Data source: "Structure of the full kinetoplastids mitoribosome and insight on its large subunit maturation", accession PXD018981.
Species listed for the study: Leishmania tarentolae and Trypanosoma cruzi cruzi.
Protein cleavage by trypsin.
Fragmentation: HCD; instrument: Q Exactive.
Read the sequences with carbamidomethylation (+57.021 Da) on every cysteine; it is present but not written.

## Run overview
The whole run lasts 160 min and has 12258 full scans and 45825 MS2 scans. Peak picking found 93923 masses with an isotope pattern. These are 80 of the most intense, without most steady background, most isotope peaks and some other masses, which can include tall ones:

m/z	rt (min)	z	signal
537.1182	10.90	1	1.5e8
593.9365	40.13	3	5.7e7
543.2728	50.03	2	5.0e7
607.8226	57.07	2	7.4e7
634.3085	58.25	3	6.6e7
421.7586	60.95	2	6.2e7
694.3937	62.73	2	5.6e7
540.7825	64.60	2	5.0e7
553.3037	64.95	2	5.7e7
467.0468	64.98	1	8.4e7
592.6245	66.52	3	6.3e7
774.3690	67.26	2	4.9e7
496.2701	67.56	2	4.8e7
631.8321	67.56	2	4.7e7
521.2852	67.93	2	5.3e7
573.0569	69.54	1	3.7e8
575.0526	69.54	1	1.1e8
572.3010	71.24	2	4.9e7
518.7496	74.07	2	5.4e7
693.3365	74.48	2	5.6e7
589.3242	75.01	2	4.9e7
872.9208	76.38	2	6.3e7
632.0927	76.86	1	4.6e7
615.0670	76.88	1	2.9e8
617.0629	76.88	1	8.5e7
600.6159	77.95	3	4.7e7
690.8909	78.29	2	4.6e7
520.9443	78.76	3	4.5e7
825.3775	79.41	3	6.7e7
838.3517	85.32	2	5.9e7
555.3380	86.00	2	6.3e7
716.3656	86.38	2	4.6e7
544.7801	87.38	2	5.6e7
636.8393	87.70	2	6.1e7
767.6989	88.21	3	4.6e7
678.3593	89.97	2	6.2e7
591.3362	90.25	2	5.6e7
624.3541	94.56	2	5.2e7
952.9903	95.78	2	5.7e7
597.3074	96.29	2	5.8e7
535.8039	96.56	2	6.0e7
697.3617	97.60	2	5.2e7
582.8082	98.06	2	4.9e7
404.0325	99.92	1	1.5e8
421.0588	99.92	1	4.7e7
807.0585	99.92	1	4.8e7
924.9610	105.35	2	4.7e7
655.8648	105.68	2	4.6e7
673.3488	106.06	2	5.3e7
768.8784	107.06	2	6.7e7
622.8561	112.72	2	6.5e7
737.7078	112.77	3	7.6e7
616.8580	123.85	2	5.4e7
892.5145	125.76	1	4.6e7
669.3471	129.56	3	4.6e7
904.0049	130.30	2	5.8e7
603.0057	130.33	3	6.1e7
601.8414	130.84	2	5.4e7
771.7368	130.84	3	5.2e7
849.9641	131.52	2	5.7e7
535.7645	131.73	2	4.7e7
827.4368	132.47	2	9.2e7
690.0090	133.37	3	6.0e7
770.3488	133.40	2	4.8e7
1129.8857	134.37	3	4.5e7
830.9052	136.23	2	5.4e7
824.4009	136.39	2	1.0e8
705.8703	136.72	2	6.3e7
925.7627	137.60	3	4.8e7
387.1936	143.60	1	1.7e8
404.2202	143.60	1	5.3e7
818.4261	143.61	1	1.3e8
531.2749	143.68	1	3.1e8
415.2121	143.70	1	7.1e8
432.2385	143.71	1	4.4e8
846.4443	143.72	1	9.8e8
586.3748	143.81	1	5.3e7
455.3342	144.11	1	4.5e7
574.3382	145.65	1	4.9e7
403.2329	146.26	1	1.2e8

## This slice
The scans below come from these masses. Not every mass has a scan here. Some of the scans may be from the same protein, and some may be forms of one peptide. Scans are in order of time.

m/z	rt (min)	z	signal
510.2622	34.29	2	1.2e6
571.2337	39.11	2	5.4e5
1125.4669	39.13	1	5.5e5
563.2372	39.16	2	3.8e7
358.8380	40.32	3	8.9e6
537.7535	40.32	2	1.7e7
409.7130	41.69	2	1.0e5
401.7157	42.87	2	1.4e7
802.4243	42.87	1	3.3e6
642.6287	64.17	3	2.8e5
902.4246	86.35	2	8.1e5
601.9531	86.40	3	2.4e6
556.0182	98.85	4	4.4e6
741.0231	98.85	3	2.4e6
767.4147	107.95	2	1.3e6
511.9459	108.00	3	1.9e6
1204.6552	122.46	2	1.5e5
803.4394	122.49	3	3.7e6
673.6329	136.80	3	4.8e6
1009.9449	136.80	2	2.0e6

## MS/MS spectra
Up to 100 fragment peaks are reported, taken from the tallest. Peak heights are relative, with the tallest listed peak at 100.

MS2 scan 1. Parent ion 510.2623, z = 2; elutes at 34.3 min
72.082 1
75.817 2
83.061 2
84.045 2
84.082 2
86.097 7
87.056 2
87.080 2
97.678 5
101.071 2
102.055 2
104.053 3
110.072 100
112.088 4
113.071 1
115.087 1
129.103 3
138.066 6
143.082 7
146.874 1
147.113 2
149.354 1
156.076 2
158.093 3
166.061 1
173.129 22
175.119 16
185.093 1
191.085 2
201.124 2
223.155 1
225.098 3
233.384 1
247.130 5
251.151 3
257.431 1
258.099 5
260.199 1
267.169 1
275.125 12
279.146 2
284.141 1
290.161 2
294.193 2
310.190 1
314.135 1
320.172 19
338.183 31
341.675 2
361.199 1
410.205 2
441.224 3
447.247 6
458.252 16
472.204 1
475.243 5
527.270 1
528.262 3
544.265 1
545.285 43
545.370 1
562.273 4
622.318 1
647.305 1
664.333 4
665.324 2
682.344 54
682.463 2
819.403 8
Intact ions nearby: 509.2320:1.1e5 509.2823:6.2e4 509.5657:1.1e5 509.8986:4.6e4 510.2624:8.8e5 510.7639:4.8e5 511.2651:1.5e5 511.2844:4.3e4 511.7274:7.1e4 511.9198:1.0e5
Peptide call: SLHHSPWR
Conf.: high
From: Uncharacterized protein (LtaPh_2409100, A0A640KI98)
Identified fragments:
imm. H 110.072
y5 682.344
y4 545.285
b3 338.183
a2 173.129
b3-H2O 320.172
y1 175.119
y3 458.252
internal HH 275.125
y6 819.403
imm. L/I 86.097
a4 447.247
internal HH-CO 247.130
b4 475.243
y5-H2O 664.333
b5 562.273
imm. R-NH3 112.088
internal HS 225.098
y3-NH3 441.224
internal LH 251.151
y1-NH3 158.093
y4-NH3 528.262
y5-NH3 665.324
b2 201.124
y6++ 410.205
y5++ 341.675
a3 310.190
b5-H2O 544.265
y2 361.199
y4-H2O 527.270
internal SP 185.093
internal LH-CO 223.155
internal PW 284.141

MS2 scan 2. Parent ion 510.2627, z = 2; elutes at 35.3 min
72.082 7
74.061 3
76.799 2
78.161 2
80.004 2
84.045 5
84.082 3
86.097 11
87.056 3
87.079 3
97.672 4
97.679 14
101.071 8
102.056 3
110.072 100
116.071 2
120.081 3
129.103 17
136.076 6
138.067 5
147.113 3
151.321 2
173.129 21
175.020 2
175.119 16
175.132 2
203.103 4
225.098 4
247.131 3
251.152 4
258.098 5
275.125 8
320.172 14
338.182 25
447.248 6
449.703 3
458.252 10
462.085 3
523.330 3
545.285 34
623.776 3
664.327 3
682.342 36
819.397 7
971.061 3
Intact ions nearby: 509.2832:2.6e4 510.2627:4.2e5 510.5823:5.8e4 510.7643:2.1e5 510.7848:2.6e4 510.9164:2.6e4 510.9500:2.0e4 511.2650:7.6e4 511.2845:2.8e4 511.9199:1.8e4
The same precursor as scan 1. Recurring here: scan 1's b3, y1, y3, y4, y5 and y6.
Peptide call: SLHHSPWR
Conf.: high
From: Uncharacterized protein (LtaPh_2409100, A0A640KI98)
Identified fragments:
imm. H 110.072
y5 682.342
y4 545.285
b3 338.182
a2 173.129
y1 175.119
b3-H2O 320.172
imm. L/I 86.097
y3 458.252
internal HH 275.125
y6 819.397
internal LH 251.152
internal HS 225.098
internal HH-CO 247.131
y5-H2O 664.327

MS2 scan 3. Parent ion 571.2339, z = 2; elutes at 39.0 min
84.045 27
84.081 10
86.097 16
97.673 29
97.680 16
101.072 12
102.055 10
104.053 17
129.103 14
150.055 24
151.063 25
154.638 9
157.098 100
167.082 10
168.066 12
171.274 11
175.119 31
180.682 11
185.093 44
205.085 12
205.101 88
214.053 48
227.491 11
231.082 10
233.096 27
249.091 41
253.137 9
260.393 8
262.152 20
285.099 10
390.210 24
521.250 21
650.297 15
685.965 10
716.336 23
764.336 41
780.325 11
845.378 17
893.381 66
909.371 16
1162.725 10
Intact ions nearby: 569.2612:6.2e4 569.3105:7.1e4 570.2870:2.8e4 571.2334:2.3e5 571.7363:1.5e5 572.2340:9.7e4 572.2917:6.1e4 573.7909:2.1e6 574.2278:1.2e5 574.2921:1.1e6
Peptide call: TM(ox)ENEMQSR
Conf.: high
From: Uncharacterized protein (LtaPh_2409100, A0A640KI98)
Identified fragments:
y7 893.381
b2-CH4SO 185.093
y6 764.336
b2 249.091
y1 175.119
imm. E-H2O 84.045
y3 390.210
y4 521.250
y2 262.152
imm. M 104.053
y5 650.297
imm. Q 101.072
imm. E 102.055
b2-H2O 231.082

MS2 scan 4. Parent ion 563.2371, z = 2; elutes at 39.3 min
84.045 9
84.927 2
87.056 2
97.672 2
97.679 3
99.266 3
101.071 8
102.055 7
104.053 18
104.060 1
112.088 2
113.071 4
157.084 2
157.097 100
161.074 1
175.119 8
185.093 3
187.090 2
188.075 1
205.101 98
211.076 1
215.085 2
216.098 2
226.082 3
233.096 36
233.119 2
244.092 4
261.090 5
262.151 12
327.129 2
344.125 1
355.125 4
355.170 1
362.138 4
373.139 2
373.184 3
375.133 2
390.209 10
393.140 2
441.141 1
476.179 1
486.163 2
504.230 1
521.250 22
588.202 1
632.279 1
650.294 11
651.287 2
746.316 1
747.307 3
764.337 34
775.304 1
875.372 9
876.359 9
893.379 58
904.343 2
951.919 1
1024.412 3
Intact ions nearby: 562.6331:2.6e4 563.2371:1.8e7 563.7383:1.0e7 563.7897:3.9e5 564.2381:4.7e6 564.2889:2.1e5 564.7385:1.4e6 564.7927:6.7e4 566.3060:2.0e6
Compared with scan 3, the neutral mass is about 15.99 Da lighter. Recurring here: scan 3's y1, y2, y3, y4, y5, y6 and y7. Shifted by that mass: that scan's b2 to 233.096.
Peptide call: TMENEMQSR
Conf.: high
From: Uncharacterized protein (LtaPh_2409100, A0A640KI98)
Identified fragments:
a2 205.101
y7 893.379
b2 233.096
y6 764.337
y4 521.250
imm. M 104.053
y2 262.151
y5 650.294
y3 390.209
y7-NH3 876.359
y7-H2O 875.372
imm. E-H2O 84.045
y1 175.119
imm. Q 101.071
imm. E 102.055
internal ME 261.090
internal EN 244.092
internal ENE-H2O 355.125
b3 362.138
internal EN-H2O 226.082
y3-NH3 373.184
y6-NH3 747.307
y8 1024.412
internal QS 216.098
b2-H2O 215.085
internal MEN 375.133
internal ENE 373.139
imm. N 87.056
imm. R-NH3 112.088
b3-H2O 344.125
y5-H2O 632.279
b5-NH3 588.202
b4 476.179

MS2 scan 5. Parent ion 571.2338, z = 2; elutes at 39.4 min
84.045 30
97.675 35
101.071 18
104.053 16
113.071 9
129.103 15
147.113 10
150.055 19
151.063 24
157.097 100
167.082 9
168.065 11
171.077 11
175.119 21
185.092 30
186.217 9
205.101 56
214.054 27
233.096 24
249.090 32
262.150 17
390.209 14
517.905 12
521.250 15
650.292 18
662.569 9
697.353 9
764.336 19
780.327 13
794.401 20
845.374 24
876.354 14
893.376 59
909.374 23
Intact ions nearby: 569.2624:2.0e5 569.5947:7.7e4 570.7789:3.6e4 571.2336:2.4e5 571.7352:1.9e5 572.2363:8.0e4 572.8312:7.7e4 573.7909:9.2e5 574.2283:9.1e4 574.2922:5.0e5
Same precursor as scan 3 and at about the same time. The peaks in common include scan 3's b2, y1, y2, y3, y4, y5, y6 and y7.
Peptide call: TM(ox)ENEMQSR
Conf.: high
From: Uncharacterized protein (LtaPh_2409100, A0A640KI98)
Identified fragments:
y7 893.376
b2 249.090
imm. E-H2O 84.045
b2-CH4SO 185.092
y1 175.119
y6 764.336
imm. Q 101.071
y5 650.292
y2 262.150
imm. M 104.053
y4 521.250
y7-NH3 876.354
y3 390.209

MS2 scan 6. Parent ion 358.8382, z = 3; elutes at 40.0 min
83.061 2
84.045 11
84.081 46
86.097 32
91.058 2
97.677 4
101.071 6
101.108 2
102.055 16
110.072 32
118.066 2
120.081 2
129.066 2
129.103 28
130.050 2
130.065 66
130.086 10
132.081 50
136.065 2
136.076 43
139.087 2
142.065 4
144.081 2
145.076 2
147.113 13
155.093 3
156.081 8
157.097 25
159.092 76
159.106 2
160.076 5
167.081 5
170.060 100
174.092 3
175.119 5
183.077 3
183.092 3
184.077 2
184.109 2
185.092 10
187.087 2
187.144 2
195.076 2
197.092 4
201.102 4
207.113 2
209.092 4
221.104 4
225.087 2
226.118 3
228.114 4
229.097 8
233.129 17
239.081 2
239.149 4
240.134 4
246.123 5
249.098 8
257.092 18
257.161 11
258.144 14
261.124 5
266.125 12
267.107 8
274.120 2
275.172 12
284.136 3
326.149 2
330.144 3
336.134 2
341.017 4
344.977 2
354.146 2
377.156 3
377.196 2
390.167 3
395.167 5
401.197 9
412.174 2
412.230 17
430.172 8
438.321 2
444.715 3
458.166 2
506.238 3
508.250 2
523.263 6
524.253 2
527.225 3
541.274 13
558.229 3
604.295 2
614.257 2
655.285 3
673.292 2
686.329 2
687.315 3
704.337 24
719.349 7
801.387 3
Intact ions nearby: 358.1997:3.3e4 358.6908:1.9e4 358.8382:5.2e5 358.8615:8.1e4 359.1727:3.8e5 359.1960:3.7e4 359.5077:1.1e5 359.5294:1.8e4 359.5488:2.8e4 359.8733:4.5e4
Peptide call: WSPYEHQK
Conf.: high
From: Uncharacterized protein (LtaPh_2409100, A0A640KI98)
Identified fragments:
imm. W 159.092
imm. K-NH3 84.081
imm. Y 136.076
imm. H 110.072
y1-H2O 129.103
y5 704.337
y3 412.230
imm. E 102.055
y2-NH3 258.144
y4 541.274
y1 147.113
y2 275.172
imm. E-H2O 84.045
y2-H2O 257.161
y1-NH3 130.086
y6++ 401.197
internal YEH 430.172
y4-H2O 523.263
imm. Q 101.071
a2 246.123
internal EHQ 395.167
internal PYE 390.167
y5-NH3 687.315
internal PYEH 527.225
internal YEHQ 558.229
internal EHQ-H2O 377.156
internal PYEHQ 655.285
y6 801.387
y7++ 444.715
imm. K 101.108
y5-H2O 686.329
b2 274.120

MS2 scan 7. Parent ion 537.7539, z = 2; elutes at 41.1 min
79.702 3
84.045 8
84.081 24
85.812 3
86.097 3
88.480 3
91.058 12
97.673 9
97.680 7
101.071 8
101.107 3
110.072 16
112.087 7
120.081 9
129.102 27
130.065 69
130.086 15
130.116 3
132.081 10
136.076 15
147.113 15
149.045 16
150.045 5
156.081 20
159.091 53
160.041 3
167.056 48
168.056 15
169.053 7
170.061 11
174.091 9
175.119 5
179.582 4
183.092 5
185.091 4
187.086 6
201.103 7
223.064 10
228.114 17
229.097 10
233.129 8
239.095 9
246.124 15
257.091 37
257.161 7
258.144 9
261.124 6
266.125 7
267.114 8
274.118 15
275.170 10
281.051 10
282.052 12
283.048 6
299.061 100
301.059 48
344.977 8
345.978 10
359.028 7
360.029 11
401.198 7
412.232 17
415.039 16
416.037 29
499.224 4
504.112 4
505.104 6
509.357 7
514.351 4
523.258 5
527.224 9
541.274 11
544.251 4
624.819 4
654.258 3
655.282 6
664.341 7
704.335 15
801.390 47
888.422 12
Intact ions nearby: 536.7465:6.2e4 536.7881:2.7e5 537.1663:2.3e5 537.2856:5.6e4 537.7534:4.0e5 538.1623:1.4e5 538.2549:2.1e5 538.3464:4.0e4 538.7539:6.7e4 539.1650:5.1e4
The same neutral mass as scan 6, at another charge. Recurring here: that scan's b2, y1, y2, y3, y4, y5, y6 and y6++.
Peptide call: WSPYEHQK
Conf.: high
From: Uncharacterized protein (LtaPh_2409100, A0A640KI98)
Identified fragments:
imm. W 159.091
y6 801.390
y1-H2O 129.102
imm. K-NH3 84.081
y3 412.232
imm. H 110.072
y1 147.113
a2 246.124
b2 274.118
y5 704.335
y1-NH3 130.086
imm. Y 136.076
y7 888.422
y4 541.274
y2 275.170
y2-NH3 258.144
internal PYEH 527.224
imm. Q 101.071
imm. E-H2O 84.045
y2-H2O 257.161
y6++ 401.198
internal PYEHQ 655.282
y4-H2O 523.258
imm. K 101.107

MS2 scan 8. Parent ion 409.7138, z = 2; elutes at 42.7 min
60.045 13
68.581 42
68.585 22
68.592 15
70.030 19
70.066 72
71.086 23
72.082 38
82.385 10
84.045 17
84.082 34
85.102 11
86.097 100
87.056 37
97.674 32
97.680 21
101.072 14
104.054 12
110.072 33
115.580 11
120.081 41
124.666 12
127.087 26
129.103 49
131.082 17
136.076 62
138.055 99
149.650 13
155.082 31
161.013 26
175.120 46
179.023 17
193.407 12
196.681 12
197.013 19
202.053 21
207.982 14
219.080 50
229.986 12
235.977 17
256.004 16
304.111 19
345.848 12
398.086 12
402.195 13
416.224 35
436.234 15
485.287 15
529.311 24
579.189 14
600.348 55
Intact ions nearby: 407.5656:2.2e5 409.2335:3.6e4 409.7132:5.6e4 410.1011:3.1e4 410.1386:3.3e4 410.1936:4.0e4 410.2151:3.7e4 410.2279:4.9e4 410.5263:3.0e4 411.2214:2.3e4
Peptide call: AM(ox)ALGPSR
Conf.: high
From: Uncharacterized protein (LtaPh_2409100, A0A640KI98)
Identified fragments:
imm. L/I 86.097
imm. P 70.066
y6 600.348
b2 219.080
y1 175.120
y4 416.224
b2-CH4SO 155.082
y5 529.311
imm. S 60.045
imm. M 104.054

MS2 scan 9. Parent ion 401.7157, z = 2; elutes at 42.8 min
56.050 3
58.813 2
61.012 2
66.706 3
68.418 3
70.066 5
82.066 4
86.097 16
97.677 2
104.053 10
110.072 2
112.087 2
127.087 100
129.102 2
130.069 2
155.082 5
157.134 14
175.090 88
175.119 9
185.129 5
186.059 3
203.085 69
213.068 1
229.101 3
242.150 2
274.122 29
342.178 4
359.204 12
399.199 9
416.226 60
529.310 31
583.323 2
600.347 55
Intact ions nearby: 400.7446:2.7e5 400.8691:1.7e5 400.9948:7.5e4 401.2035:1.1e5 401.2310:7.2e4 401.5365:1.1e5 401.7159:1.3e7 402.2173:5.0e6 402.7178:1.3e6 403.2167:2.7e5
Against scan 8, the neutral mass is about 16.00 Da lighter. Shared peaks include that scan's y1, y4, y5 and y6. Shifted by that mass: scan 8's b2 to 203.085.
Peptide call: AMALGPSR
Conf.: high
From: Uncharacterized protein (LtaPh_2409100, A0A640KI98)
Identified fragments:
internal GP-CO 127.087
a2 175.090
b2 203.085
y4 416.226
y6 600.347
y5 529.310
b3 274.122
imm. L/I 86.097
internal AL-CO 157.134
y3 359.204
imm. M 104.053
y1 175.119
y4-NH3 399.199
internal GP 155.082
internal AL 185.129
imm. P 70.066
y3-NH3 342.178
y6-NH3 583.323
internal ALG 242.150
imm. R-NH3 112.087

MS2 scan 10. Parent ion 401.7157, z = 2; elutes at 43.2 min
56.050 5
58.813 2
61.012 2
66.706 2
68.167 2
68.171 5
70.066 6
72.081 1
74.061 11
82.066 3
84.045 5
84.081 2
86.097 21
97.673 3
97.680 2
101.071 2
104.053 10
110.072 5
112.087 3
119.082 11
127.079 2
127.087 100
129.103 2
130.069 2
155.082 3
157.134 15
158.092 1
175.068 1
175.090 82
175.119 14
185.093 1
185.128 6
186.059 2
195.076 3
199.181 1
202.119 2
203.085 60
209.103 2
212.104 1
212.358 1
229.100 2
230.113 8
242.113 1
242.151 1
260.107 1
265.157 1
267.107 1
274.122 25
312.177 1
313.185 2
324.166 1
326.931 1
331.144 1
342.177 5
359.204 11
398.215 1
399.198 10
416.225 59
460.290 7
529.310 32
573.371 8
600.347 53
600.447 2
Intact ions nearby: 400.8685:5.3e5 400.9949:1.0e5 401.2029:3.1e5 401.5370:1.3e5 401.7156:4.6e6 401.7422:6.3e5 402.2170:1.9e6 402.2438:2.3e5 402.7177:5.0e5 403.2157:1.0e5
Same precursor as scan 9 and at about the same time. Shared peaks include scan 9's b2, b3, y1, y3, y4, y5 and y6.
Peptide call: AMALGPSR
Conf.: high
From: Uncharacterized protein (LtaPh_2409100, A0A640KI98)
Identified fragments:
internal GP-CO 127.087
a2 175.090
b2 203.085
y4 416.225
y6 600.347
y5 529.310
b3 274.122
imm. L/I 86.097
internal AL-CO 157.134
y1 175.119
y3 359.204
imm. M 104.053
y4-NH3 399.198
internal AL 185.128
imm. P 70.066
y3-NH3 342.177
internal GP 155.082
imm. R-NH3 112.087
y4-H2O 398.215
internal GPS 242.113
internal ALG 242.151
y1-NH3 158.092
internal PS 185.093
y5++ 265.157

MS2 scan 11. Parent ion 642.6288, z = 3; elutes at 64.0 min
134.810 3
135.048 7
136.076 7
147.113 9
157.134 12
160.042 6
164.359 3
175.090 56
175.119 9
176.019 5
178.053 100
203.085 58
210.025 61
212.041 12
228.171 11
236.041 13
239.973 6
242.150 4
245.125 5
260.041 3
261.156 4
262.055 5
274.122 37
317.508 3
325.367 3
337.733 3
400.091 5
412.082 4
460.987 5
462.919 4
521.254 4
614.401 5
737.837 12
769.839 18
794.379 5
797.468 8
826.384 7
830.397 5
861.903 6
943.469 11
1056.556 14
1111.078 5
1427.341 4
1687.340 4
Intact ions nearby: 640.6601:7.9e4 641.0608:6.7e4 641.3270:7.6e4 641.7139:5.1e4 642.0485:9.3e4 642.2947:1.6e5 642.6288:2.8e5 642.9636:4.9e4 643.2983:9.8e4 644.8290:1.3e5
Peptide call: AMALGPSRTM(ox)ENEMQSR via the M+1 peak
Conf.: fairly high
From: Uncharacterized protein (LtaPh_2409100, A0A640KI98)
Identified fragments:
b2 203.085
a2 175.090
b3 274.122
y13++ 769.839
y13-CH4SO++ 737.837
y1 175.119
y14++ 826.384
y15++ 861.903
y14-CH4SO++ 794.379
y2-NH3 245.125
y4 521.254
internal ALG 242.150

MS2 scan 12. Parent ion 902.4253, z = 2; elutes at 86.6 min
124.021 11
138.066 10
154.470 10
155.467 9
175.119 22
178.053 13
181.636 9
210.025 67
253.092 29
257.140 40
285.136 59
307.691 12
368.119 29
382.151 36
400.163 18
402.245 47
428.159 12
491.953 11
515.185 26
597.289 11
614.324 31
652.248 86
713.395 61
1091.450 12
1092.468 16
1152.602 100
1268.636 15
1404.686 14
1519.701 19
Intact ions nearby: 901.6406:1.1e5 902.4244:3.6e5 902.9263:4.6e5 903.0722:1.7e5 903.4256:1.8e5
Peptide call: HFDHDPNLDVPDLNR
Conf.: high
From: Uncharacterized protein (LtaPh_2409100, A0A640KI98)
Identified fragments:
y10 1152.602
b5 652.248
y6 713.395
b2 285.136
y3 402.245
a2 257.140
b3-H2O 382.151
y5 614.324
internal DH 253.092
internal DHD 368.119
internal FDHD 515.185
y1 175.119
y13 1519.701
b3 400.163
y12 1404.686
b9 1091.450

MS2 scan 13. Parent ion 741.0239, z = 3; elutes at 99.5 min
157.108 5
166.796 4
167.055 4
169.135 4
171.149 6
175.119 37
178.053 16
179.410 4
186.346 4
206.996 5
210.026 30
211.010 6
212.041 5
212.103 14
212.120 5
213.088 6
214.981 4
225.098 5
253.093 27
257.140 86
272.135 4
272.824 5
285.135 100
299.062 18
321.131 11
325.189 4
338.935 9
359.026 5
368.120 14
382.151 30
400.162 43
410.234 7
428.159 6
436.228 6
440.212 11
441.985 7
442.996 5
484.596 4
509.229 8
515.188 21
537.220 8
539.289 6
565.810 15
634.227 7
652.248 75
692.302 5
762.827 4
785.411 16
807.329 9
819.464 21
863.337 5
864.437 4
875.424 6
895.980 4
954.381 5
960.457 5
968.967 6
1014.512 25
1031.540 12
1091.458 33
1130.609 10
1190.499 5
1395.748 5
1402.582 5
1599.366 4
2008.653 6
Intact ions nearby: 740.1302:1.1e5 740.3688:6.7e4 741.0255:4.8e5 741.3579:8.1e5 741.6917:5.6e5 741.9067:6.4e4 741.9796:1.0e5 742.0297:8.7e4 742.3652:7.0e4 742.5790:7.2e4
Compared with scan 12, this peptide measures about 417.21 Da heavier. The peaks in common include that scan's b2, b3, b5, b9 and y1. Shifted by that mass: that scan's y3 to 819.464 (y6 here), y5 to 1031.540 (y8 here), y6 to 1130.609 (y9 here).
Peptide call: HFDHDPNLDVPDLNRFNR
Conf.: high
From: Uncharacterized protein (LtaPh_2409100, A0A640KI98)
Identified fragments:
b2 285.135
a2 257.140
b5 652.248
b3 400.162
y1 175.119
b9 1091.458
b3-H2O 382.151
internal DH 253.093
y8-NH3 1014.512
internal FDHD 515.188
y6 819.464
y13++ 785.411
y9++ 565.810
internal PN 212.103
internal DHD 368.120
y8 1031.540
internal DPNL 440.212
y9 1130.609
b4 537.220
a4 509.229
y6++ 410.234
b5-H2O 634.227
y3 436.228
y16++ 968.967
internal DP 213.088
b12 1402.582
internal DH-CO 225.098
y1-H2O 157.108
y16-NH3++ 960.457
b7 863.337
y2-NH3 272.135
internal PNL 325.189

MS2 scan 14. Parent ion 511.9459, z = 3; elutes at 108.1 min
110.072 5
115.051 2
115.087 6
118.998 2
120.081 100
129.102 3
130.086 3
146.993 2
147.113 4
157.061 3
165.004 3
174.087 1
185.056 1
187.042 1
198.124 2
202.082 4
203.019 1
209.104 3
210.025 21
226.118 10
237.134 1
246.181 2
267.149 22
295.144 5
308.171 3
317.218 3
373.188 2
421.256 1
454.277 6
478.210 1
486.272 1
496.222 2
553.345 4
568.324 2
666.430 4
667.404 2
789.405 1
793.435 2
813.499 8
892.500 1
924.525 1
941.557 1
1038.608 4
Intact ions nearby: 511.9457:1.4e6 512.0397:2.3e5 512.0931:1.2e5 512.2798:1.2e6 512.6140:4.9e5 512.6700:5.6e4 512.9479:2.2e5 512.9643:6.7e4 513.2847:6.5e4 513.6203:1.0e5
Peptide call: FFSNPQFLVHAVK
Conf.: high
From: Uncharacterized protein (LtaPh_2409100, A0A640KI98)
Identified fragments:
imm. F 120.081
a2 267.149
internal PQ 226.118
y7 813.499
y4 454.277
b2 295.144
imm. H 110.072
y1 147.113
internal SN 202.082
y6 666.430
y5 553.345
y9 1038.608
y1-H2O 129.102
y1-NH3 130.086
internal VHA 308.171
internal HA 209.104
y3 317.218
internal PQF 373.188
internal PQ-CO 198.124
y2 246.181
b4 496.222
y8 941.557
internal LVHA 421.256
y8-NH3 924.525
internal VH 237.134
b4-H2O 478.210
internal SN-CO 174.087
internal PQFL 486.272

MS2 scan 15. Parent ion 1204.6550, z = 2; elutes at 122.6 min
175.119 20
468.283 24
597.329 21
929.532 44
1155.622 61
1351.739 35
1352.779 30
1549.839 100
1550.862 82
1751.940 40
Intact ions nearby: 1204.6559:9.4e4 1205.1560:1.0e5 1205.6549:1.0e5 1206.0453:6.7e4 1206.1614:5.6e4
Peptide call: LEVAMLTTPTPVPEPPNPHLVR
Conf.: fairly high
From: Uncharacterized protein (LtaPh_2409100, A0A640KI98)
Identified fragments:
y14 1549.839
y10 1155.622
y8 929.532
y16 1751.940
y12 1351.739
y1 175.119

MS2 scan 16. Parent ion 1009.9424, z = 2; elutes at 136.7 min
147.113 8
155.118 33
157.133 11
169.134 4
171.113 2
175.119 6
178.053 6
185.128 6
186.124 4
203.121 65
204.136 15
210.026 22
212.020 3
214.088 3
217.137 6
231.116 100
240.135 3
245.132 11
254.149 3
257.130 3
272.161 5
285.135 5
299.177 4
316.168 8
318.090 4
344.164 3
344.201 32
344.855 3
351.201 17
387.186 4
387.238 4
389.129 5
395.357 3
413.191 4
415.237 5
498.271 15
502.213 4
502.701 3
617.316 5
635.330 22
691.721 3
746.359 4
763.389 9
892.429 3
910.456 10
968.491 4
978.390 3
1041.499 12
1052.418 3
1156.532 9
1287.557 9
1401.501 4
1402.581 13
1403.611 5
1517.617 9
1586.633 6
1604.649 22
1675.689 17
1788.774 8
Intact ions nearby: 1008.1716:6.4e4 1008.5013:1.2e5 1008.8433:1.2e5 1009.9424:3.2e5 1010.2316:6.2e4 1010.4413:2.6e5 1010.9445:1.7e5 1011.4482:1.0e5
Peptide call: VMLASDDMDMFQHFFGK
Conf.: high
From: Uncharacterized protein (LtaPh_2409100, A0A640KI98)
Identified fragments:
b2 231.116
a2 203.121
b3 344.201
y5 635.330
y13 1604.649
y3 351.201
y14 1675.689
y2 204.136
y4 498.271
y11 1402.581
y8 1041.499
internal ML 245.132
internal LA-CO 157.133
y7 910.456
y9 1156.532
y6 763.389
y10 1287.557
y12 1517.617
y15 1788.774
y1 147.113
internal MLA 316.168
internal LA 185.128
internal ML-CO 217.137
y13-H2O 1586.633
internal LAS 272.161
b4 415.237
internal HF 285.135
internal ASDD 389.129
internal LASD 387.186
internal FQH 413.191
y2-H2O 186.124
y6-NH3 746.359
internal LAS-H2O 254.149
b9 978.390

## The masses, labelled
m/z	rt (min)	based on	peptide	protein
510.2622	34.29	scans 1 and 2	SLHHSPWR	Uncharacterized protein (A0A640KI98)
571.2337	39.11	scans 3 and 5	TM(ox)ENEMQSR	Uncharacterized protein (A0A640KI98)
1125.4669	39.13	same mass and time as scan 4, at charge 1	TMENEMQSR	Uncharacterized protein (A0A640KI98)
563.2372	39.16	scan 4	TMENEMQSR	Uncharacterized protein (A0A640KI98)
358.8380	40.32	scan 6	WSPYEHQK	Uncharacterized protein (A0A640KI98)
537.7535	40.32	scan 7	WSPYEHQK	Uncharacterized protein (A0A640KI98)
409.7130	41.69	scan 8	AM(ox)ALGPSR	Uncharacterized protein (A0A640KI98)
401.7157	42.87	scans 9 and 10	AMALGPSR	Uncharacterized protein (A0A640KI98)
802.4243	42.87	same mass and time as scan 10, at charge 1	AMALGPSR	Uncharacterized protein (A0A640KI98)
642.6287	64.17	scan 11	AMALGPSRTM(ox)ENEMQSR via the M+1 peak	Uncharacterized protein (A0A640KI98)
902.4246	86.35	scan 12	HFDHDPNLDVPDLNR	Uncharacterized protein (A0A640KI98)
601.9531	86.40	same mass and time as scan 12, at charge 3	HFDHDPNLDVPDLNR	Uncharacterized protein (A0A640KI98)
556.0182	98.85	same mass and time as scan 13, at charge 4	HFDHDPNLDVPDLNRFNR	Uncharacterized protein (A0A640KI98)
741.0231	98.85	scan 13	HFDHDPNLDVPDLNRFNR	Uncharacterized protein (A0A640KI98)
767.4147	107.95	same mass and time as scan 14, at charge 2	FFSNPQFLVHAVK	Uncharacterized protein (A0A640KI98)
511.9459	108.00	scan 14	FFSNPQFLVHAVK	Uncharacterized protein (A0A640KI98)
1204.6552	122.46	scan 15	LEVAMLTTPTPVPEPPNPHLVR	Uncharacterized protein (A0A640KI98)
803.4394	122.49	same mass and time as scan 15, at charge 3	LEVAMLTTPTPVPEPPNPHLVR	Uncharacterized protein (A0A640KI98)
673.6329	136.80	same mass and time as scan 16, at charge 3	VMLASDDMDMFQHFFGK	Uncharacterized protein (A0A640KI98)
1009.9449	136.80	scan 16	VMLASDDMDMFQHFFGK	Uncharacterized protein (A0A640KI98)

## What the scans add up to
- Scans 1, 2, 3, 4, 5, 6, 7, 8, 9, 10, 11, 12, 13, 14, 15 and 16: 10 peptides of Uncharacterized protein (LtaPh_2409100, A0A640KI98). These scans cover residues 273-290, 301-339, 343-358 and 365-394 of its 811 residues.